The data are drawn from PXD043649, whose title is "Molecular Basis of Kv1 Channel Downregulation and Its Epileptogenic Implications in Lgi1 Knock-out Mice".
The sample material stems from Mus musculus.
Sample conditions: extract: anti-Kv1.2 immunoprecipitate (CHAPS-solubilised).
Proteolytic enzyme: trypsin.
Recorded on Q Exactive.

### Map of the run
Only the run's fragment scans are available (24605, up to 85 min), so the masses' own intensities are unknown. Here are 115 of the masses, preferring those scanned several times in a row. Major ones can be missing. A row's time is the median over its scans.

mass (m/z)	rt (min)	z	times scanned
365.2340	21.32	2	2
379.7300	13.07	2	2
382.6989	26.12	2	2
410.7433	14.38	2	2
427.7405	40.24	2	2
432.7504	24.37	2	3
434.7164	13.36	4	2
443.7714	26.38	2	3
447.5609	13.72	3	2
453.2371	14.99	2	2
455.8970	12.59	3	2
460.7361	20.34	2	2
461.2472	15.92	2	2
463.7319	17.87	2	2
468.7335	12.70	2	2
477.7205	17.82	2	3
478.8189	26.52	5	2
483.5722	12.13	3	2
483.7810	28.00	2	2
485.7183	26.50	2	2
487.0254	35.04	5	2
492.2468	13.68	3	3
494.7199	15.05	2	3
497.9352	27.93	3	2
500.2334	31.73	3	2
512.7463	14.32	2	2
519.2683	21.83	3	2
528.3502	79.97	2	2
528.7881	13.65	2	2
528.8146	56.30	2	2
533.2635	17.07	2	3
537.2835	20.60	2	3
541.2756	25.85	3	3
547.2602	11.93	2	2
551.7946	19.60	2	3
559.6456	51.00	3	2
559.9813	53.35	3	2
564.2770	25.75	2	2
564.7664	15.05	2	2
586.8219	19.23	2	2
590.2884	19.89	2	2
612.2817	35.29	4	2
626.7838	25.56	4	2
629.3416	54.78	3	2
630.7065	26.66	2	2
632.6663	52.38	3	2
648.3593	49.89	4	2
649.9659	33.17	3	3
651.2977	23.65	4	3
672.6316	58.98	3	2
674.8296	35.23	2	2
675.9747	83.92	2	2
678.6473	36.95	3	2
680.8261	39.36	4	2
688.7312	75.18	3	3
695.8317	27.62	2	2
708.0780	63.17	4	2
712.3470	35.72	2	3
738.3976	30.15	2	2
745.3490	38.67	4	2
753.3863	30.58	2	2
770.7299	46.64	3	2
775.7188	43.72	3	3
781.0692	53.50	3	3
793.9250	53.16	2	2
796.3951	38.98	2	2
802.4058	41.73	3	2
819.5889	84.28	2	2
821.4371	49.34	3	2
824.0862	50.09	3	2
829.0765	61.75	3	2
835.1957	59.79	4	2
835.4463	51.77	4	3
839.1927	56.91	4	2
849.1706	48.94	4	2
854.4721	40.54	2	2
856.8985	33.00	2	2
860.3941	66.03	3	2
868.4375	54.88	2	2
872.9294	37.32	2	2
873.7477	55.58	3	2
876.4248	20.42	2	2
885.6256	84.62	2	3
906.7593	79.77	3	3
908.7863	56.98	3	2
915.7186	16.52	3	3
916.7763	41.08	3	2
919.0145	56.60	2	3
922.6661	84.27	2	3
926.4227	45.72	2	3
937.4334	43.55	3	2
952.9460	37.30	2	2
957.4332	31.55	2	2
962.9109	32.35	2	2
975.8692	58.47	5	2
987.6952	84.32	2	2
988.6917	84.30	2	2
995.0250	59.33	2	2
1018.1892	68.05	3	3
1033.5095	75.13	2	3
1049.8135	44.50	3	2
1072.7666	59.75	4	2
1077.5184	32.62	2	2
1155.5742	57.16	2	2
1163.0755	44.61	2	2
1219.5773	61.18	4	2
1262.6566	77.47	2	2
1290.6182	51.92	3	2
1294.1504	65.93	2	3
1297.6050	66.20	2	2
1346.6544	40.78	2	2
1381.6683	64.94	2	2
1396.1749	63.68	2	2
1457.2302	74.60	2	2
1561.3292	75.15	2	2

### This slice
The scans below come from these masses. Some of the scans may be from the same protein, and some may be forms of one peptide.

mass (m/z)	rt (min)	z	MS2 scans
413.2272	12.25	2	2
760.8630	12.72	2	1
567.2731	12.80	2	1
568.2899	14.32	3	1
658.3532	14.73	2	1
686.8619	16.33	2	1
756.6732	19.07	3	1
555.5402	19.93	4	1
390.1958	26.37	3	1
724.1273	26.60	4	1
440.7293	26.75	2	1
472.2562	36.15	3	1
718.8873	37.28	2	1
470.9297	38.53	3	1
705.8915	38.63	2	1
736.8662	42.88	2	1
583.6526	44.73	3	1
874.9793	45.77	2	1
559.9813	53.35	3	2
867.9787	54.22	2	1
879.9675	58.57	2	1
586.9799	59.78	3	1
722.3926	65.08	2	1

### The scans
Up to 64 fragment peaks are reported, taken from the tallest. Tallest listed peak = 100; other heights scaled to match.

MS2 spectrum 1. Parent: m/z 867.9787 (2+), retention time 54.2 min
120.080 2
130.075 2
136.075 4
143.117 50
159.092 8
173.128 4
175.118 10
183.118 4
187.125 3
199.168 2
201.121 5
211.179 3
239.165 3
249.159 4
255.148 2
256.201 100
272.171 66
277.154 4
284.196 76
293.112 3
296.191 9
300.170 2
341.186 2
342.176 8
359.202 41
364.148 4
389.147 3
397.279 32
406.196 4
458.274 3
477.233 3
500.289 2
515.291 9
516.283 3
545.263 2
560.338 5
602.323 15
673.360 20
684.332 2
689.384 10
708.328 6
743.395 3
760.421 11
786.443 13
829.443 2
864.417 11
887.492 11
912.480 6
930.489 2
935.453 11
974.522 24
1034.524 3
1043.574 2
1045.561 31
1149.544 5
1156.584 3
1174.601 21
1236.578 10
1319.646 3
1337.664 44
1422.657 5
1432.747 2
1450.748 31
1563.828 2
Peak identities: 175.12: y1 +R | 359.20: y3 +PS | 458.27: y4 +V | 515.29: y5 +G | 602.32: y6 +S | 673.36: y7 +A | 786.44: y8 +L | 284.20: b2 +[+57.0215]-LL | 397.28: b3 +I | 560.34: b4 +Y | 342.18: y3-17 | 1045.56: b9-17 | 143.12: a1 | 256.20: a2 | 249.16: internal IY-28 | 277.15: internal IY | 136.08: imm Y
Peptide: [+57.0215]-LLIYSTSNLASGVPSR (prob. 75%); or something unlisted (prob. 25%)

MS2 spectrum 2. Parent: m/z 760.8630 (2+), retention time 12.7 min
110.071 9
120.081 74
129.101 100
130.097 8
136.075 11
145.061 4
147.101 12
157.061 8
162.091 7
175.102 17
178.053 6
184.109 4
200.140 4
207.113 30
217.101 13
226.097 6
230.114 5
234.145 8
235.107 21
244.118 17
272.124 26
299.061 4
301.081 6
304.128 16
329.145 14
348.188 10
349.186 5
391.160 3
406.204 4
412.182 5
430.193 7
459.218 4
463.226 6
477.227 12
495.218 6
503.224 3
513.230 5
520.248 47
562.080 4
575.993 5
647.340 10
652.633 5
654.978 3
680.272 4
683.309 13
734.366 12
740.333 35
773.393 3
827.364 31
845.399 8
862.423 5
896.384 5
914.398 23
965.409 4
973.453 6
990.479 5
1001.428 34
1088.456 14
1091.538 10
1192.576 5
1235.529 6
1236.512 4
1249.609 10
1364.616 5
Peak identities: 234.15: y2 +SK | 348.19: y3 +N | 477.23: y4 +E | 647.34: y6 +GI | 734.37: y7 +S | 862.42: y8 +Q | 990.48: y9 +Q | 1091.54: y10 +T | 1192.58: y11 +T | 1249.61: y12 +G | 1364.62: y13 +D | 272.12: b2 +[+57.0215]-VD | 329.15: b3 +G | 430.19: b4 +T | 459.22: y4-18 | 845.40: y8-17 | 973.45: y9-17 | 412.18: b4-18 | 513.23: b5-18 | 914.40: b9-17 | 129.10: a1
Peptide: [+57.0215]-VDGTTQQSGIENSK (prob. 75%); or VD[+57.0215]GTTQQSGIENSK (prob. 10%); or something unlisted (prob. 15%)
Too few site-determining ions to place the modification firmly.

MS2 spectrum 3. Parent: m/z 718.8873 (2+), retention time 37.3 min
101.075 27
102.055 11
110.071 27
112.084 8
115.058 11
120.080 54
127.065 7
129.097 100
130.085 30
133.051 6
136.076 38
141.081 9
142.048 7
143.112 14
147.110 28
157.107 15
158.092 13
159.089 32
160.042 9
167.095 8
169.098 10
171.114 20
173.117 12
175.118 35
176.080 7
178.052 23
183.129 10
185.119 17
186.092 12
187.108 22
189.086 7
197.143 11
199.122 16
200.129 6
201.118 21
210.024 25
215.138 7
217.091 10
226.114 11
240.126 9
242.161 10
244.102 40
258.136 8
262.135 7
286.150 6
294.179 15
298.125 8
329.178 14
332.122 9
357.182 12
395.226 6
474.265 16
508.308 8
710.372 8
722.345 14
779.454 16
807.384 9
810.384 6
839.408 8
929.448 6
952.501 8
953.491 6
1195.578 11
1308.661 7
Peak identities: 147.11: y1 +K | 294.18: y2 +F | 395.23: y3 +T | 508.31: y4 +L | 710.37: y6 +SD | 839.41: y7 +E | 952.50: y8 +L | 1195.58: y10 +NE | 1308.66: y11 +L | 929.45: b8 | 130.09: y1-17 | 102.06: imm E | 120.08: imm F
Peptide: KLNELESDLTFK (prob. 99%)

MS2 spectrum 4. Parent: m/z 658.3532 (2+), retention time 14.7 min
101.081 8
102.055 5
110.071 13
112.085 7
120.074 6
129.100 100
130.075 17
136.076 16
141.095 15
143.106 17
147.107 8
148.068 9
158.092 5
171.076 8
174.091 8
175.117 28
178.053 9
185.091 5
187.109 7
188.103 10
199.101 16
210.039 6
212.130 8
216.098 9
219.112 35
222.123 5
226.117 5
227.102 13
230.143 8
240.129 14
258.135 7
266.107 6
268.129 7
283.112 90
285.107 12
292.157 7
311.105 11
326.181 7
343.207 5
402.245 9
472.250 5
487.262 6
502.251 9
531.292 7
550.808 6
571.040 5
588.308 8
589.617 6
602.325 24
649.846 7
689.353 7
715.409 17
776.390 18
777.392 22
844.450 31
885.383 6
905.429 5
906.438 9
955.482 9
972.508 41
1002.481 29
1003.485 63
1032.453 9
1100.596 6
Peak identities: 175.12: y1 +R | 402.25: y3 +IN | 531.29: y4 +E | 602.33: y5 +A | 715.41: y6 +I | 844.45: y7 +E | 972.51: y8 +Q | 1100.60: y9 +K | 550.81: y9(2+) | 216.10: b2 +NT | 472.25: b4 +KQ | 158.09: y1-17 | 955.48: y8-17 | 326.18: b3-18 | 188.10: a2 | 102.06: imm E | 112.09: imm R-17
Peptide: NTKQEIAEINR (prob. 99%)

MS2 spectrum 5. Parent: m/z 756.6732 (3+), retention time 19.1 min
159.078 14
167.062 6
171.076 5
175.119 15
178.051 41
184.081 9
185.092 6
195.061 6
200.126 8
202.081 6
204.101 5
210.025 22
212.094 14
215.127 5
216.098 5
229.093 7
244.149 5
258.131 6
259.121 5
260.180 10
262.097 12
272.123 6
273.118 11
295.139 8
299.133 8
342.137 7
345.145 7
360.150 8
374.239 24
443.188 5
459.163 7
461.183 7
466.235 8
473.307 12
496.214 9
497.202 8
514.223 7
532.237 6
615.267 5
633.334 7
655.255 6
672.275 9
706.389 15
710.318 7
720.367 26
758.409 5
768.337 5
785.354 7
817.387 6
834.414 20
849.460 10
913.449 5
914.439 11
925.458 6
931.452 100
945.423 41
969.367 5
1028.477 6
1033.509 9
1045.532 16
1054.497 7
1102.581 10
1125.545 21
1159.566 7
Peak identities: 374.24: y3 +NIK | 473.31: y4 +V | 633.33: y5 +C[+57.0215] | 720.37: y6 +S | 834.41: y7 +N | 931.45: y8 +P | 466.24: y8(2+) | 1159.57: y10 +NN | 159.08: b2 +TG | 273.12: b3 +N | 360.15: b4 +S | 532.24: b6 +TA | 817.39: y7-17 | 913.45: y8-18 | 914.44: y8-17 | 1028.48: y9-17 | 342.14: b4-18 | 443.19: b5-18 | 514.22: b6-18 | 615.27: b7-18 | 202.08: internal NS | 216.10: internal TN | 229.09: internal NN | 299.13: internal PNS | 459.16: internal PNSC[+57.0215] | 461.18: internal NSC[+57.0215]V | 672.28: internal PNSC[+57.0215]VN
Peptide: TGNSTATC[+57.0215]TTNNNPNSC[+57.0215]VNIK (prob. 99%)

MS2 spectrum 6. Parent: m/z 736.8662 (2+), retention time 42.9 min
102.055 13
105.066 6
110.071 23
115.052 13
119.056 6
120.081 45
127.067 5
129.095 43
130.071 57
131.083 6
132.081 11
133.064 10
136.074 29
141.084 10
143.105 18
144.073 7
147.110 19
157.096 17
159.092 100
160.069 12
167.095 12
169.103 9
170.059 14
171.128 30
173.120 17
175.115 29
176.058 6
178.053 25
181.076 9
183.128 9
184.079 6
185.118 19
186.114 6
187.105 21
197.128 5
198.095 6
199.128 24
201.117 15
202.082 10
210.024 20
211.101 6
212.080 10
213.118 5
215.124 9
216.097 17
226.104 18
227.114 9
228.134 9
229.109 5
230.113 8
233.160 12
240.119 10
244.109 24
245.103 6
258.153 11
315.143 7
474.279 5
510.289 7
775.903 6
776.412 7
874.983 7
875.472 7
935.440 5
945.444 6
Peak identities: 510.29: y4 | 945.44: b8-18 | 216.10: a2 | 102.06: imm E | 120.08: imm F | 136.07: imm Y
Peptide: NEETQTFIYSLK (prob. 60%); or PVPFSERSPEDGR (prob. 5%); or something unlisted (prob. 35%)
The fragments do not clearly separate these candidates.

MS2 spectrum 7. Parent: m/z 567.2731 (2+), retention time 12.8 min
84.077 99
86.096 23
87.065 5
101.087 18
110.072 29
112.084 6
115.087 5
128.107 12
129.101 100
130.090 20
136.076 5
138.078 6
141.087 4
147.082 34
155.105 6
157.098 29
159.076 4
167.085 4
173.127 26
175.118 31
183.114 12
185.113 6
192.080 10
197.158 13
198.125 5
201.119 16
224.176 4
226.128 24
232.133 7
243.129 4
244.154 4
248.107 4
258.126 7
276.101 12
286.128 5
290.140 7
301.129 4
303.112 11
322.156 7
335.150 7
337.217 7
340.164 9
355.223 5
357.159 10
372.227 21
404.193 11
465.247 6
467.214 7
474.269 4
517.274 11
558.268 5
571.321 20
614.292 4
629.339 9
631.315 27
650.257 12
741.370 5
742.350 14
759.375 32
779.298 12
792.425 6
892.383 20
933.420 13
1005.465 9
Peak identities: 175.12: y1 +R | 290.14: y2 +D | 404.19: y3 +N | 517.27: y4 +L | 631.32: y5 +N | 759.38: y6 +Q | 157.10: b1 +[+57.0215]-V | 614.29: y5-17 | 741.37: y6-18 | 742.35: y6-17 | 357.16: b3-18 | 129.10: a1 | 558.27: parent-18(2+) | 86.10: imm L/I
Peptide: [+57.0215]-VAM[+15.9949]QNLNDR (prob. 90%)

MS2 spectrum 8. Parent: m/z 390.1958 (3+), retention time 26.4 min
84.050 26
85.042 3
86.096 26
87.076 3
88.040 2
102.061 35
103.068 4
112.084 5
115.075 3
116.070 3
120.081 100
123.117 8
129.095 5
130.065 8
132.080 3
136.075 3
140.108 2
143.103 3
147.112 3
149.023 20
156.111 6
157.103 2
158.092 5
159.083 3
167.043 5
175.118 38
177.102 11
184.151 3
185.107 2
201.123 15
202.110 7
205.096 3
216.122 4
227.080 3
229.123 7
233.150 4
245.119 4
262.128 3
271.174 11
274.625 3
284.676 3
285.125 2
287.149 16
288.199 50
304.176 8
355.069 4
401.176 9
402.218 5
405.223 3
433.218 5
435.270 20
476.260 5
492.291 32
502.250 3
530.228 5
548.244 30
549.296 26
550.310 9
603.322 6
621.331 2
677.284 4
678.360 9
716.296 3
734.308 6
Peak identities: 175.12: y1 +R | 288.20: y2 +L | 435.27: y3 +F | 492.29: y4 +G | 621.33: y5 +E | 304.18: b2 +FR | 433.22: b3 +E | 548.24: b4 +D | 274.63: b4(2+) | 677.28: b5 +E | 734.31: b6 +G | 158.09: y1-17 | 271.17: y2-17 | 603.32: y5-18 | 502.25: y8-18(2+) | 287.15: b2-17 | 530.23: b4-18 | 716.30: b6-18 | 405.22: a3 | 177.10: internal GF-28 | 205.10: internal GF | 401.18: internal RED | 86.10: imm L/I | 88.04: imm D | 120.08: imm F
Peptide: FREDEGFLR (prob. 99%)

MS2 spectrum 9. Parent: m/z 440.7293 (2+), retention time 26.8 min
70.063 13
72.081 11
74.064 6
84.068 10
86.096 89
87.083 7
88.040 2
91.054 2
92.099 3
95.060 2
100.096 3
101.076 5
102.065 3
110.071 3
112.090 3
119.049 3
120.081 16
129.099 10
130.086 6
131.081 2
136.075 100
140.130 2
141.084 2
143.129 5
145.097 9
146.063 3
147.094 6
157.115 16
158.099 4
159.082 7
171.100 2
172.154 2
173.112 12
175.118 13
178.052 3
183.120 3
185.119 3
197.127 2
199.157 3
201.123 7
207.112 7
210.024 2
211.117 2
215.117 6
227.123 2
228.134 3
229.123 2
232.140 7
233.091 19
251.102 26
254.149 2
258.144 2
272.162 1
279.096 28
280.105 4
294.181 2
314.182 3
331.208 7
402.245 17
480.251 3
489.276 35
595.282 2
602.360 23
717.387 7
Peak identities: 175.12: y1 +R | 402.25: y3 +NL | 489.28: y4 +S | 602.36: y5 +L | 717.39: y6 +D | 279.10: b2 +YD | 251.10: a2 | 201.12: internal LS | 228.13: internal NL | 86.10: imm L/I | 88.04: imm D | 136.08: imm Y
Peptide: YDLSNLR (prob. 98%)

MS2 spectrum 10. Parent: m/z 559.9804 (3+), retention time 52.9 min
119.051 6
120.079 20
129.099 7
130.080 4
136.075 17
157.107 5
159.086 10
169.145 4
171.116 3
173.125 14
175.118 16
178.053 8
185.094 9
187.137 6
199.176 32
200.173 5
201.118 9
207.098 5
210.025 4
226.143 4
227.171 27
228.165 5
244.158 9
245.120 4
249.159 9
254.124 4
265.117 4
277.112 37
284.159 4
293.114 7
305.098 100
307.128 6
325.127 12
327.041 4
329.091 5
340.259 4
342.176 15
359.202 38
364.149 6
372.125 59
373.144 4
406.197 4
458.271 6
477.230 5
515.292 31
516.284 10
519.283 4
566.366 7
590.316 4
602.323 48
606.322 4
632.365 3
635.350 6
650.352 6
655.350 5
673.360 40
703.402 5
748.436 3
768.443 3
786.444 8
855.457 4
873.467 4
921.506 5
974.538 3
Peak identities: 175.12: y1 +R | 359.20: y3 +PS | 458.27: y4 +V | 515.29: y5 +G | 602.32: y6 +S | 673.36: y7 +A | 786.44: y8 +L | 340.26: b3 +LLI | 157.11: y1-18 | 342.18: y3-17 | 655.35: y7-18 | 284.16: internal VPS | 136.08: imm Y
Peptide: LLIYSTSNLASGVPSR (prob. 99%)

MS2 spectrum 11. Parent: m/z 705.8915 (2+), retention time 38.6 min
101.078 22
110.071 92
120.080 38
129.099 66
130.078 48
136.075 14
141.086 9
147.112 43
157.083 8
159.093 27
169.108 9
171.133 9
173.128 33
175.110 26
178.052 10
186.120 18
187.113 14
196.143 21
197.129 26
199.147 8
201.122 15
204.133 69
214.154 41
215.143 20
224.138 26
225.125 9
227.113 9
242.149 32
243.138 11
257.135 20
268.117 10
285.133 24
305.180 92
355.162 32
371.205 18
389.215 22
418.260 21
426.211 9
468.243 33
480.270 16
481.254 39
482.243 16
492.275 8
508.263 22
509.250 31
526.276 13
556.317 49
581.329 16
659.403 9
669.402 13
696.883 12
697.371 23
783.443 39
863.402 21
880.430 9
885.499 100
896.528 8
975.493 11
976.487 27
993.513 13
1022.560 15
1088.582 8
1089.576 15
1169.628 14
Peak identities: 147.11: y1 +K | 204.13: y2 +G | 305.18: y3 +T | 418.26: y4 +I | 659.40: y6 +QL | 885.50: y8 +PE | 1022.56: y9 +H | 1169.63: y10 +F | 242.15: b2 +QL | 389.22: b3 +F | 526.28: b4 +H | 880.43: b7 +PEQ | 993.51: b8 +L | 224.14: b2-18 | 225.13: b2-17 | 371.21: b3-18 | 508.26: b4-18 | 509.25: b4-17 | 863.40: b7-17 | 975.49: b8-18 | 976.49: b8-17 | 1088.58: b9-18 | 1089.58: b9-17 | 214.15: a2 | 696.88: parent-18(2+) | 697.37: parent-17(2+) | 285.13: internal FH | 355.16: internal PEQ | 468.24: internal PEQL | 581.33: internal PEQLI | 110.07: imm H | 120.08: imm F
Peptide: QLFHPEQLITGK (prob. 99%)

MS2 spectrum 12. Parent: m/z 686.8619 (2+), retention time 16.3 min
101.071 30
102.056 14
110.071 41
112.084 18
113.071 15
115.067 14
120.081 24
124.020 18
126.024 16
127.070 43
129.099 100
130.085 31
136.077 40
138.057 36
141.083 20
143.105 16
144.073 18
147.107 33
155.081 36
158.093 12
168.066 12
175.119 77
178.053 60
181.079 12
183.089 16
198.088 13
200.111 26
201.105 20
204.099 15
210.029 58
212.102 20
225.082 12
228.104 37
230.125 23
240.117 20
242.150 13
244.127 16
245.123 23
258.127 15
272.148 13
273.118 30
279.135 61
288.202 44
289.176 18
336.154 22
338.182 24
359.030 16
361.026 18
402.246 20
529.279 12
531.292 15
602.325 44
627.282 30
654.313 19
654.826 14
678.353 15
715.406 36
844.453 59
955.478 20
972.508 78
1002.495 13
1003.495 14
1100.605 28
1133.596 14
Against scan 4, this peptide measures about 57.02 Da heavier. Recurring here: that scan's y1, y3, y4, y5, y6, y7, y8 and y9. Shifted by that mass: that scan's b2 to 273.12, b4 to 529.28.
Peak identities: 175.12: y1 +R | 402.25: y3 +IN | 531.29: y4 +E | 602.33: y5 +A | 715.41: y6 +I | 844.45: y7 +E | 972.51: y8 +Q | 1100.61: y9 +K | 273.12: b2 +[+57.0215]-NT | 529.28: b4 +KQ | 158.09: y1-17 | 955.48: y8-17 | 245.12: a2 | 678.35: parent-17(2+) | 101.07: imm Q | 102.06: imm E
Peptide: [+57.0215]-NTKQEIAEINR (prob. 70%); or something unlisted (prob. 30%)

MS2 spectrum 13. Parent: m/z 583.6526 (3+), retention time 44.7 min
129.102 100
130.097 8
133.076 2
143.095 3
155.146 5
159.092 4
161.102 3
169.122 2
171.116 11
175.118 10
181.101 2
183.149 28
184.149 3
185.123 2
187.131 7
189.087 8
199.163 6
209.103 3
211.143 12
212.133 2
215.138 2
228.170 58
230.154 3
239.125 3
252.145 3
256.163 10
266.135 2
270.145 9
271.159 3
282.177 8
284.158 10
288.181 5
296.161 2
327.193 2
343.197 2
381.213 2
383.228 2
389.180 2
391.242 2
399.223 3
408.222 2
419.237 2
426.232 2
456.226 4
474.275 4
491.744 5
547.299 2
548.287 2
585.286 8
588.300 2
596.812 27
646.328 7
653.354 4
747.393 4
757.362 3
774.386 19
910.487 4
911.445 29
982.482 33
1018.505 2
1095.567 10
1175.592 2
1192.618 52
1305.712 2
Peak identities: none
Peptide: unidentified

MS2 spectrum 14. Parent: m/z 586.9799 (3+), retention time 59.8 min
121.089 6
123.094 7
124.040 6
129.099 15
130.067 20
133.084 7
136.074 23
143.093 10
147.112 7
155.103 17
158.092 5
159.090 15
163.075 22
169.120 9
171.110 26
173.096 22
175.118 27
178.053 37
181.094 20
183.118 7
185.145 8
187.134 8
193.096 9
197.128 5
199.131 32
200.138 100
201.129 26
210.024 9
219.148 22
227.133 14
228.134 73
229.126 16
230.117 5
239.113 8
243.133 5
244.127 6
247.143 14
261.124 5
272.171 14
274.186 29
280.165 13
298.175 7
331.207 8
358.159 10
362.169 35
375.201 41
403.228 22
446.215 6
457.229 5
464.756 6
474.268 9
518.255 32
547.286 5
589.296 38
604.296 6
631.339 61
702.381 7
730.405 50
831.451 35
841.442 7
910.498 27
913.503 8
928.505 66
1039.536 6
Peak identities: 175.12: y1 +R | 274.19: y2 +V | 403.23: y3 +E | 518.26: y4 +D | 631.34: y5 +I | 730.41: y6 +V | 831.45: y7 +T | 928.51: y8 +P | 464.76: y8(2+) | 228.13: b2 +[+57.0215]-AV | 375.20: b3 +F | 474.27: b4 +V | 589.30: b5 +D | 702.38: b6 +L | 158.09: y1-17 | 910.50: y8-18 | 1039.54: y9-18 | 200.14: a2 | 219.15: internal VF-28 | 243.13: internal LE | 247.14: internal VF | 280.17: internal PTV-18 | 298.18: internal PTV | 358.16: internal DLE | 362.17: internal FVD | 457.23: internal VDLE
Peptide: [+57.0215]-AVFVDLEPTVIDEVR (prob. 75%); or something unlisted (prob. 25%)

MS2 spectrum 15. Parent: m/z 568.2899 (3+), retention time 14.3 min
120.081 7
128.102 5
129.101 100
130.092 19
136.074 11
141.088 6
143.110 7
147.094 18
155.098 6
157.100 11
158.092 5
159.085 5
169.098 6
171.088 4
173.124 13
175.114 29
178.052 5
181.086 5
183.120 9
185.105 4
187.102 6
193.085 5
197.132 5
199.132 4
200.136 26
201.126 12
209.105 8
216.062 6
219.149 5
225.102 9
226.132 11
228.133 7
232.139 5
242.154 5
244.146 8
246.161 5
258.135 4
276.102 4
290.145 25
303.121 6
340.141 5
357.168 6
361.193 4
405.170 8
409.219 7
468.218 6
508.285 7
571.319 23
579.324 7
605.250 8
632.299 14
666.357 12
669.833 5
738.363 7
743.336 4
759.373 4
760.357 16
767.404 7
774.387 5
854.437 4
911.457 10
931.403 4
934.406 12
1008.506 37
Peak identities: 409.22: y3 +SFR | 508.29: y4 +V | 579.32: y5 +A | 666.36: y6 +S | 767.40: y7 +T | 854.44: y8 +S | 911.46: y9 +G | 1008.51: y10 +P | 669.83: y13(2+) +SDK | 738.36: y14(2+) +H | 157.10: b1 +[+57.0215]-V | 228.13: b2 +A | 158.09: y1-17 | 774.39: b7-18 | 129.10: a1 | 468.22: internal HSDK | 120.08: imm F
Peptide: [+57.0215]-VAHSDKPGSTSAVSFR (prob. 85%); or something unlisted (prob. 15%)

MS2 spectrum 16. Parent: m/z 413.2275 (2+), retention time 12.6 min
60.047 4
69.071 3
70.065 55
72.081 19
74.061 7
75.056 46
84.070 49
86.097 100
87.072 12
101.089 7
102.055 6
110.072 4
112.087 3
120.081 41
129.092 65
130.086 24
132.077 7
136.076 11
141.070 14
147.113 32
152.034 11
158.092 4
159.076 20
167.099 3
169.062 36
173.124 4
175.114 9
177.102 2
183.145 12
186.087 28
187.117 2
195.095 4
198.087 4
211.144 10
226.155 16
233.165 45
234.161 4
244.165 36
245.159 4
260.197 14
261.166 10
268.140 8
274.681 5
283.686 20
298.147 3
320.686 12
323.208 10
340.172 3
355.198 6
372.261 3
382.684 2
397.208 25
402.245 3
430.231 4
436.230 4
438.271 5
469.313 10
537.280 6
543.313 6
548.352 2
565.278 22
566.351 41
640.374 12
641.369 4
Peak identities: 147.11: y1 +K | 244.17: y2 +P | 430.23: y3 +E[+57.0215] | 543.31: y4 +L | 640.37: y5 +P | 320.69: y5(2+) | 186.09: b2 +GQ | 130.09: y1-17 | 226.16: y2-18 | 169.06: b2-17 | 158.09: a2 | 397.21: internal PLE[+57.0215] | 70.07: imm P | 86.10: imm L/I
Peptide: GQPLE[+57.0215]PK (prob. 85%); or something unlisted (prob. 15%)

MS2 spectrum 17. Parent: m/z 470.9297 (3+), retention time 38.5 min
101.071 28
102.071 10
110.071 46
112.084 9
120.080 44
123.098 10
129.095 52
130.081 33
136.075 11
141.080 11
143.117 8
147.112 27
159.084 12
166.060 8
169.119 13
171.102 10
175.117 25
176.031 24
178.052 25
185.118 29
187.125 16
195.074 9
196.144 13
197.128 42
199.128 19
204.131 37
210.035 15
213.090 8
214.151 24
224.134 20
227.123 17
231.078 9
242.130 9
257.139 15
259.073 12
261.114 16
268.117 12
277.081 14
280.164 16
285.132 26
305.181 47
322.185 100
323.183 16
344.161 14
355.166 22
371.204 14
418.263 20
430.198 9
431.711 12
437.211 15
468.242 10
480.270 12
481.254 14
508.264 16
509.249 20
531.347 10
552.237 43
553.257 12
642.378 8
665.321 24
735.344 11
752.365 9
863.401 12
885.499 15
Same neutral mass as scan 11, at another charge and at about the same time. Shared peaks include that scan's y1, y2, y3, y4 and y8.
Peak identities: 147.11: y1 +K | 204.13: y2 +G | 305.18: y3 +T | 418.26: y4 +I | 531.35: y5 +L | 885.50: y8 +PEQ | 752.37: b6 | 642.38: y6-17 | 371.20: b3-18 | 508.26: b4-18 | 509.25: b4-17 | 735.34: b6-17 | 863.40: b7-17 | 431.71: b7-18(2+) | 101.07: a1 | 214.15: a2 | 468.24: internal PEQL | 110.07: imm H | 120.08: imm F
Peptide: QLFHPEQLITGK (prob. 99%)

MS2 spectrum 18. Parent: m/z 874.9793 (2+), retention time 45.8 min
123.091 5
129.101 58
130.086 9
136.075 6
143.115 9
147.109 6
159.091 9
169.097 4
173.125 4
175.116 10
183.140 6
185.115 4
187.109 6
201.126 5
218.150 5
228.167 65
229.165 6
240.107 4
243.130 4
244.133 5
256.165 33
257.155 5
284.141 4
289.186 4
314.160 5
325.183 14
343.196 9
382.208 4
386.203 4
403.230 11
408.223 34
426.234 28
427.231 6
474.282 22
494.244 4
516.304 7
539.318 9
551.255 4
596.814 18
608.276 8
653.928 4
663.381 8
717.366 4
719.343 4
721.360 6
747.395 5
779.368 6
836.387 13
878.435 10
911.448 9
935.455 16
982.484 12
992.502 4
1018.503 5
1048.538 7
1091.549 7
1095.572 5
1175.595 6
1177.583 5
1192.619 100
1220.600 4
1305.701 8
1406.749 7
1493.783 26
Peak identities: 1192.62: y9 | 596.81: y9(2+) | 1305.70: y10 +L | 228.17: b2 +KV | 129.10: y1-18 | 130.09: y1-17 | 1175.60: y9-17 | 426.23: b4-18 | 539.32: b5-18
Peptide: KVESLEEEIQ[+0.9840]FLRK (prob. 40%); or something unlisted (prob. 60%)

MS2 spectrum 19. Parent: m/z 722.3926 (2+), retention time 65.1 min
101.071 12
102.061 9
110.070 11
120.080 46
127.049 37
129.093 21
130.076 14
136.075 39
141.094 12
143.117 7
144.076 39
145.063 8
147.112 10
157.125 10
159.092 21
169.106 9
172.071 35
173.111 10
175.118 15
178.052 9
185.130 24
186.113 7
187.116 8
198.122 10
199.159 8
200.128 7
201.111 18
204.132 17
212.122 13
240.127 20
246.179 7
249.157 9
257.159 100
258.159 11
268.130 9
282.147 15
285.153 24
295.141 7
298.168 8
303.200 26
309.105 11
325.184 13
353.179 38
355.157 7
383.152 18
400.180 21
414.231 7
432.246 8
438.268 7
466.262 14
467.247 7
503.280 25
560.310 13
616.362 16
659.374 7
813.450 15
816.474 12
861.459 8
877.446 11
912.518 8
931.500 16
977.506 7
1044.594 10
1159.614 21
Peak identities: 147.11: y1 +K | 246.18: y2 +V | 303.20: y3 +G | 466.26: y4 +Y | 813.45: y7 +AIY | 977.51: b8 | 136.08: imm Y
Peptide: TERN[+0.9840]KAIYYGVK selected as M+1 (prob. 40%); or TERNKAIYYGVK selected as M+2 (prob. 20%); or something unlisted (prob. 40%)
The 1 Da shift has two readings: isotope or deamidation.

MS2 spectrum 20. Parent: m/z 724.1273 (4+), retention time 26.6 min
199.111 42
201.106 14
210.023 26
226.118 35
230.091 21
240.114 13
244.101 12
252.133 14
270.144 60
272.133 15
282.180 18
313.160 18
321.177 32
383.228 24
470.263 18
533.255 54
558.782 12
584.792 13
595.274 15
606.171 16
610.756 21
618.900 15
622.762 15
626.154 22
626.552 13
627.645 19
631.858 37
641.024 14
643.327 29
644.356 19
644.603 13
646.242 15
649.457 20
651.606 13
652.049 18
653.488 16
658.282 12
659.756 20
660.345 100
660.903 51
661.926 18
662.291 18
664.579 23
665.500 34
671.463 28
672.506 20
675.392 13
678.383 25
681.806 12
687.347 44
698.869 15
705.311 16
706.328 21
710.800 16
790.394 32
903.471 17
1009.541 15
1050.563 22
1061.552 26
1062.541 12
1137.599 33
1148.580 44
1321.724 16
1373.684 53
Peak identities: 321.18: y3 +SSK | 533.26: y5 +PD | 662.29: y6 +E | 790.39: y7 +K | 903.47: y8 +L | 1061.55: y10 +GT | 1148.58: y11 +S | 1373.68: y13 +PQ | 687.35: y13(2+) | 199.11: b2 +TP | 270.14: b3 +A | 383.23: b4 +L | 470.26: b5 +S | 252.13: b3-18 | 282.18: internal PAL
Peptide: TPALSPQRPLTTQQPQSGTLKEPDSSK selected as M+1 (prob. 35%); or TPALSPQRPLTTQQ[+0.9840]PQSGTLKEPDSSK (prob. 20%); or TPALSPQ[+0.9840]RPLTTQQPQSGTLKEPDSSK (prob. 15%); or TPALSPQRPLTTQ[+0.9840]QPQSGTLKEPDSSK (prob. 15%); or something unlisted (prob. 15%)

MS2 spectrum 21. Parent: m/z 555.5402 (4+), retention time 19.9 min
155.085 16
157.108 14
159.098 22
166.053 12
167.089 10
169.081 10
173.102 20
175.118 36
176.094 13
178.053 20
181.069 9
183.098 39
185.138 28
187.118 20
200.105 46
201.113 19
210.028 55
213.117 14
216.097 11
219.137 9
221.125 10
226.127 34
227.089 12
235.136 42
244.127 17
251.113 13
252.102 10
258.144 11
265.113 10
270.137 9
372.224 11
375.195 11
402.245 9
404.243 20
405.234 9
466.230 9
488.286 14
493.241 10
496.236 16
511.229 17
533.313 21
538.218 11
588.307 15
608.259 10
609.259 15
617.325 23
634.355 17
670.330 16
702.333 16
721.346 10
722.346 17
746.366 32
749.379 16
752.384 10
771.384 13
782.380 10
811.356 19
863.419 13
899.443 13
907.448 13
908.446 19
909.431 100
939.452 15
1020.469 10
Peak identities: 533.31: y4 | 634.36: y5 +T | 749.38: y6 +D | 375.20: y6(2+) | 863.42: y7 +N | 908.45: b17(2+) | 617.33: y5-17 | 493.24: b5-18 | 899.44: b17-18(2+) | 216.10: a2
Peptide: QDGPLPKPHSVSLNDTETRK (prob. 90%)

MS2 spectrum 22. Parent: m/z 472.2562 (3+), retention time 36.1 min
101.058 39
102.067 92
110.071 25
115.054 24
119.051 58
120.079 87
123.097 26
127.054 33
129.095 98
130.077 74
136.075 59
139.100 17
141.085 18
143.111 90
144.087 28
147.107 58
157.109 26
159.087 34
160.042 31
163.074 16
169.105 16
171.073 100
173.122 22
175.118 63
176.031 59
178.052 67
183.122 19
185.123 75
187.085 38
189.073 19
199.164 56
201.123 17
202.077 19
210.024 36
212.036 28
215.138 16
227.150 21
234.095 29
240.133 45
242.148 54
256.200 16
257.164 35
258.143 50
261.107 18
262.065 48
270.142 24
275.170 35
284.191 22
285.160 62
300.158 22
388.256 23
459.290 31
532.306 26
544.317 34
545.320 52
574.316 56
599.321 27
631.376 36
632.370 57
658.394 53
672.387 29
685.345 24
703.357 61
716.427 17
Peak identities: 275.17: y2 +QK | 388.26: y3 +L | 459.29: y4 +A | 574.32: y5 +D | 703.36: y6 +E | 300.16: b5(2+) | 258.14: y2-17 | 685.35: y6-18
Peptide: [+57.0215]-NKLEGLEDALQK (prob. 25%); or NKLE[+57.0215]GLEDALQK (prob. 5%); or NK[+57.0215]LEGLEDALQK (prob. 5%); or something unlisted (prob. 65%)
Too few site-determining ions to place the modification firmly.

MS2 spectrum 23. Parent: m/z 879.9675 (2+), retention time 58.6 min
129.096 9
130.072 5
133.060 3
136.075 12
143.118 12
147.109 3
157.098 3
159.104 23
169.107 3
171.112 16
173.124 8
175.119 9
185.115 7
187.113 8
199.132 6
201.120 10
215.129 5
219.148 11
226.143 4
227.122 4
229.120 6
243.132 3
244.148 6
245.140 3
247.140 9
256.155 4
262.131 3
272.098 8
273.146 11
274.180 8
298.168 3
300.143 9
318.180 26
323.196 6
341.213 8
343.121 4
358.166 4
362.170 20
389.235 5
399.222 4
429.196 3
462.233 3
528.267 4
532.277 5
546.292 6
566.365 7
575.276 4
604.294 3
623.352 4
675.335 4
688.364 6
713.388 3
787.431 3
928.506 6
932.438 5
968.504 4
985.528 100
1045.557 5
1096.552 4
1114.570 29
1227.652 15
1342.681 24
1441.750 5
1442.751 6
Peak identities: 175.12: y1 +R | 575.28: y4 +D[+57.0215]EV | 688.36: y5 +I | 787.43: y6 +V | 985.53: y8 +PT | 1114.57: y9 +E | 1227.65: y10 +L | 1342.68: y11 +D | 1441.75: y12 +V | 171.11: b2 +AV | 318.18: b3 +F | 532.28: b5 +VD | 968.50: y8-17 | 1096.55: y9-18 | 143.12: a2 | 229.12: internal DL | 243.13: internal LE | 362.17: internal FVD | 1442.75: y12 13C
Peptide: AVFVDLEPTVID[+57.0215]EVR (prob. 35%); or AVFVDLEPTVIDE[+57.0215]VR (prob. 35%); or something unlisted (prob. 30%)
Too few site-determining ions to place the modification firmly.

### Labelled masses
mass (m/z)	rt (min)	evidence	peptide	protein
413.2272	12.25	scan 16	GQPLE[+57.0215]PK	-
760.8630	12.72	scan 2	[+57.0215]-VDGTTQQSGIENSK (site uncertain)	-
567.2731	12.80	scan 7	[+57.0215]-VAM[+15.9949]QNLNDR	Krt26 (or a close relative), a contaminant
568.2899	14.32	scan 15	[+57.0215]-VAHSDKPGSTSAVSFR	Vapa
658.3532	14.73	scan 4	NTKQEIAEINR	KRT6A of Homo sapiens (or a close relative), a contaminant
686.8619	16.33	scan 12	[+57.0215]-NTKQEIAEINR (uncertain)	KRT6A of Homo sapiens (or a close relative), a contaminant, if the peptide is right
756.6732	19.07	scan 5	TGNSTATC[+57.0215]TTNNNPNSC[+57.0215]VNIK	Kcna3
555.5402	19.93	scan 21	QDGPLPKPHSVSLNDTETRK	Vapa
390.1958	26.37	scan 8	FREDEGFLR	Kcna3
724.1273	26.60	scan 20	TPALSPQRPLTTQQPQSGTLKEPDSSK selected as M+1 (modification uncertain)	Syn2
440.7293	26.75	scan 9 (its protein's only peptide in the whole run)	YDLSNLR	Fbxo15 (rests on one peptide)
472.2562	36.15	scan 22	[+57.0215]-NKLEGLEDALQK (only a guess)	KRT6A of Homo sapiens (or a close relative), a contaminant, if the peptide is right
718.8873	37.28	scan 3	KLNELESDLTFK	Pdxdc1
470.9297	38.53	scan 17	QLFHPEQLITGK	Tuba1a (or a close relative)
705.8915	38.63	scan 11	QLFHPEQLITGK	Tuba1a (or a close relative)
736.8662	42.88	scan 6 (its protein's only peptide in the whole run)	NEETQTFIYSLK (uncertain)	Fsd1, if the peptide is right (rests on one peptide)
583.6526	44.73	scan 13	unlabelled	-
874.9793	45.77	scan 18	KVESLEEEIQ[+0.9840]FLRK (only a guess)	Gfap, if the peptide is right
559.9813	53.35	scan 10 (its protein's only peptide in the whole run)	LLIYSTSNLASGVPSR	Igkv4-80 (rests on one peptide)
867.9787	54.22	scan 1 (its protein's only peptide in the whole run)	[+57.0215]-LLIYSTSNLASGVPSR (uncertain)	Igkv4-80, if the peptide is right (rests on one peptide)
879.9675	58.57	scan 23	AVFVDLEPTVID[+57.0215]EVR (only a guess)	Tuba1a (or a close relative), if the peptide is right
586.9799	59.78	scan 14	[+57.0215]-AVFVDLEPTVIDEVR (uncertain)	Tuba1a (or a close relative), if the peptide is right
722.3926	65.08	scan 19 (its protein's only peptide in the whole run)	TERN[+0.9840]KAIYYGVK selected as M+1 (only a guess)	Ifi207, if the peptide is right (rests on one peptide)

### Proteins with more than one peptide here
- Scans 5 and 8: 2 peptides of Potassium voltage-gated channel subfamily A member 3 (Kcna3, P16390). These scans cover residues 150-158 and 502-522 of its 528 residues.
- Scans 15 and 21: 2 peptides of Vesicle-associated membrane protein-associated protein A (Vapa, Q9WV55). These scans cover residues 155-174 and 206-221 of its 249 residues.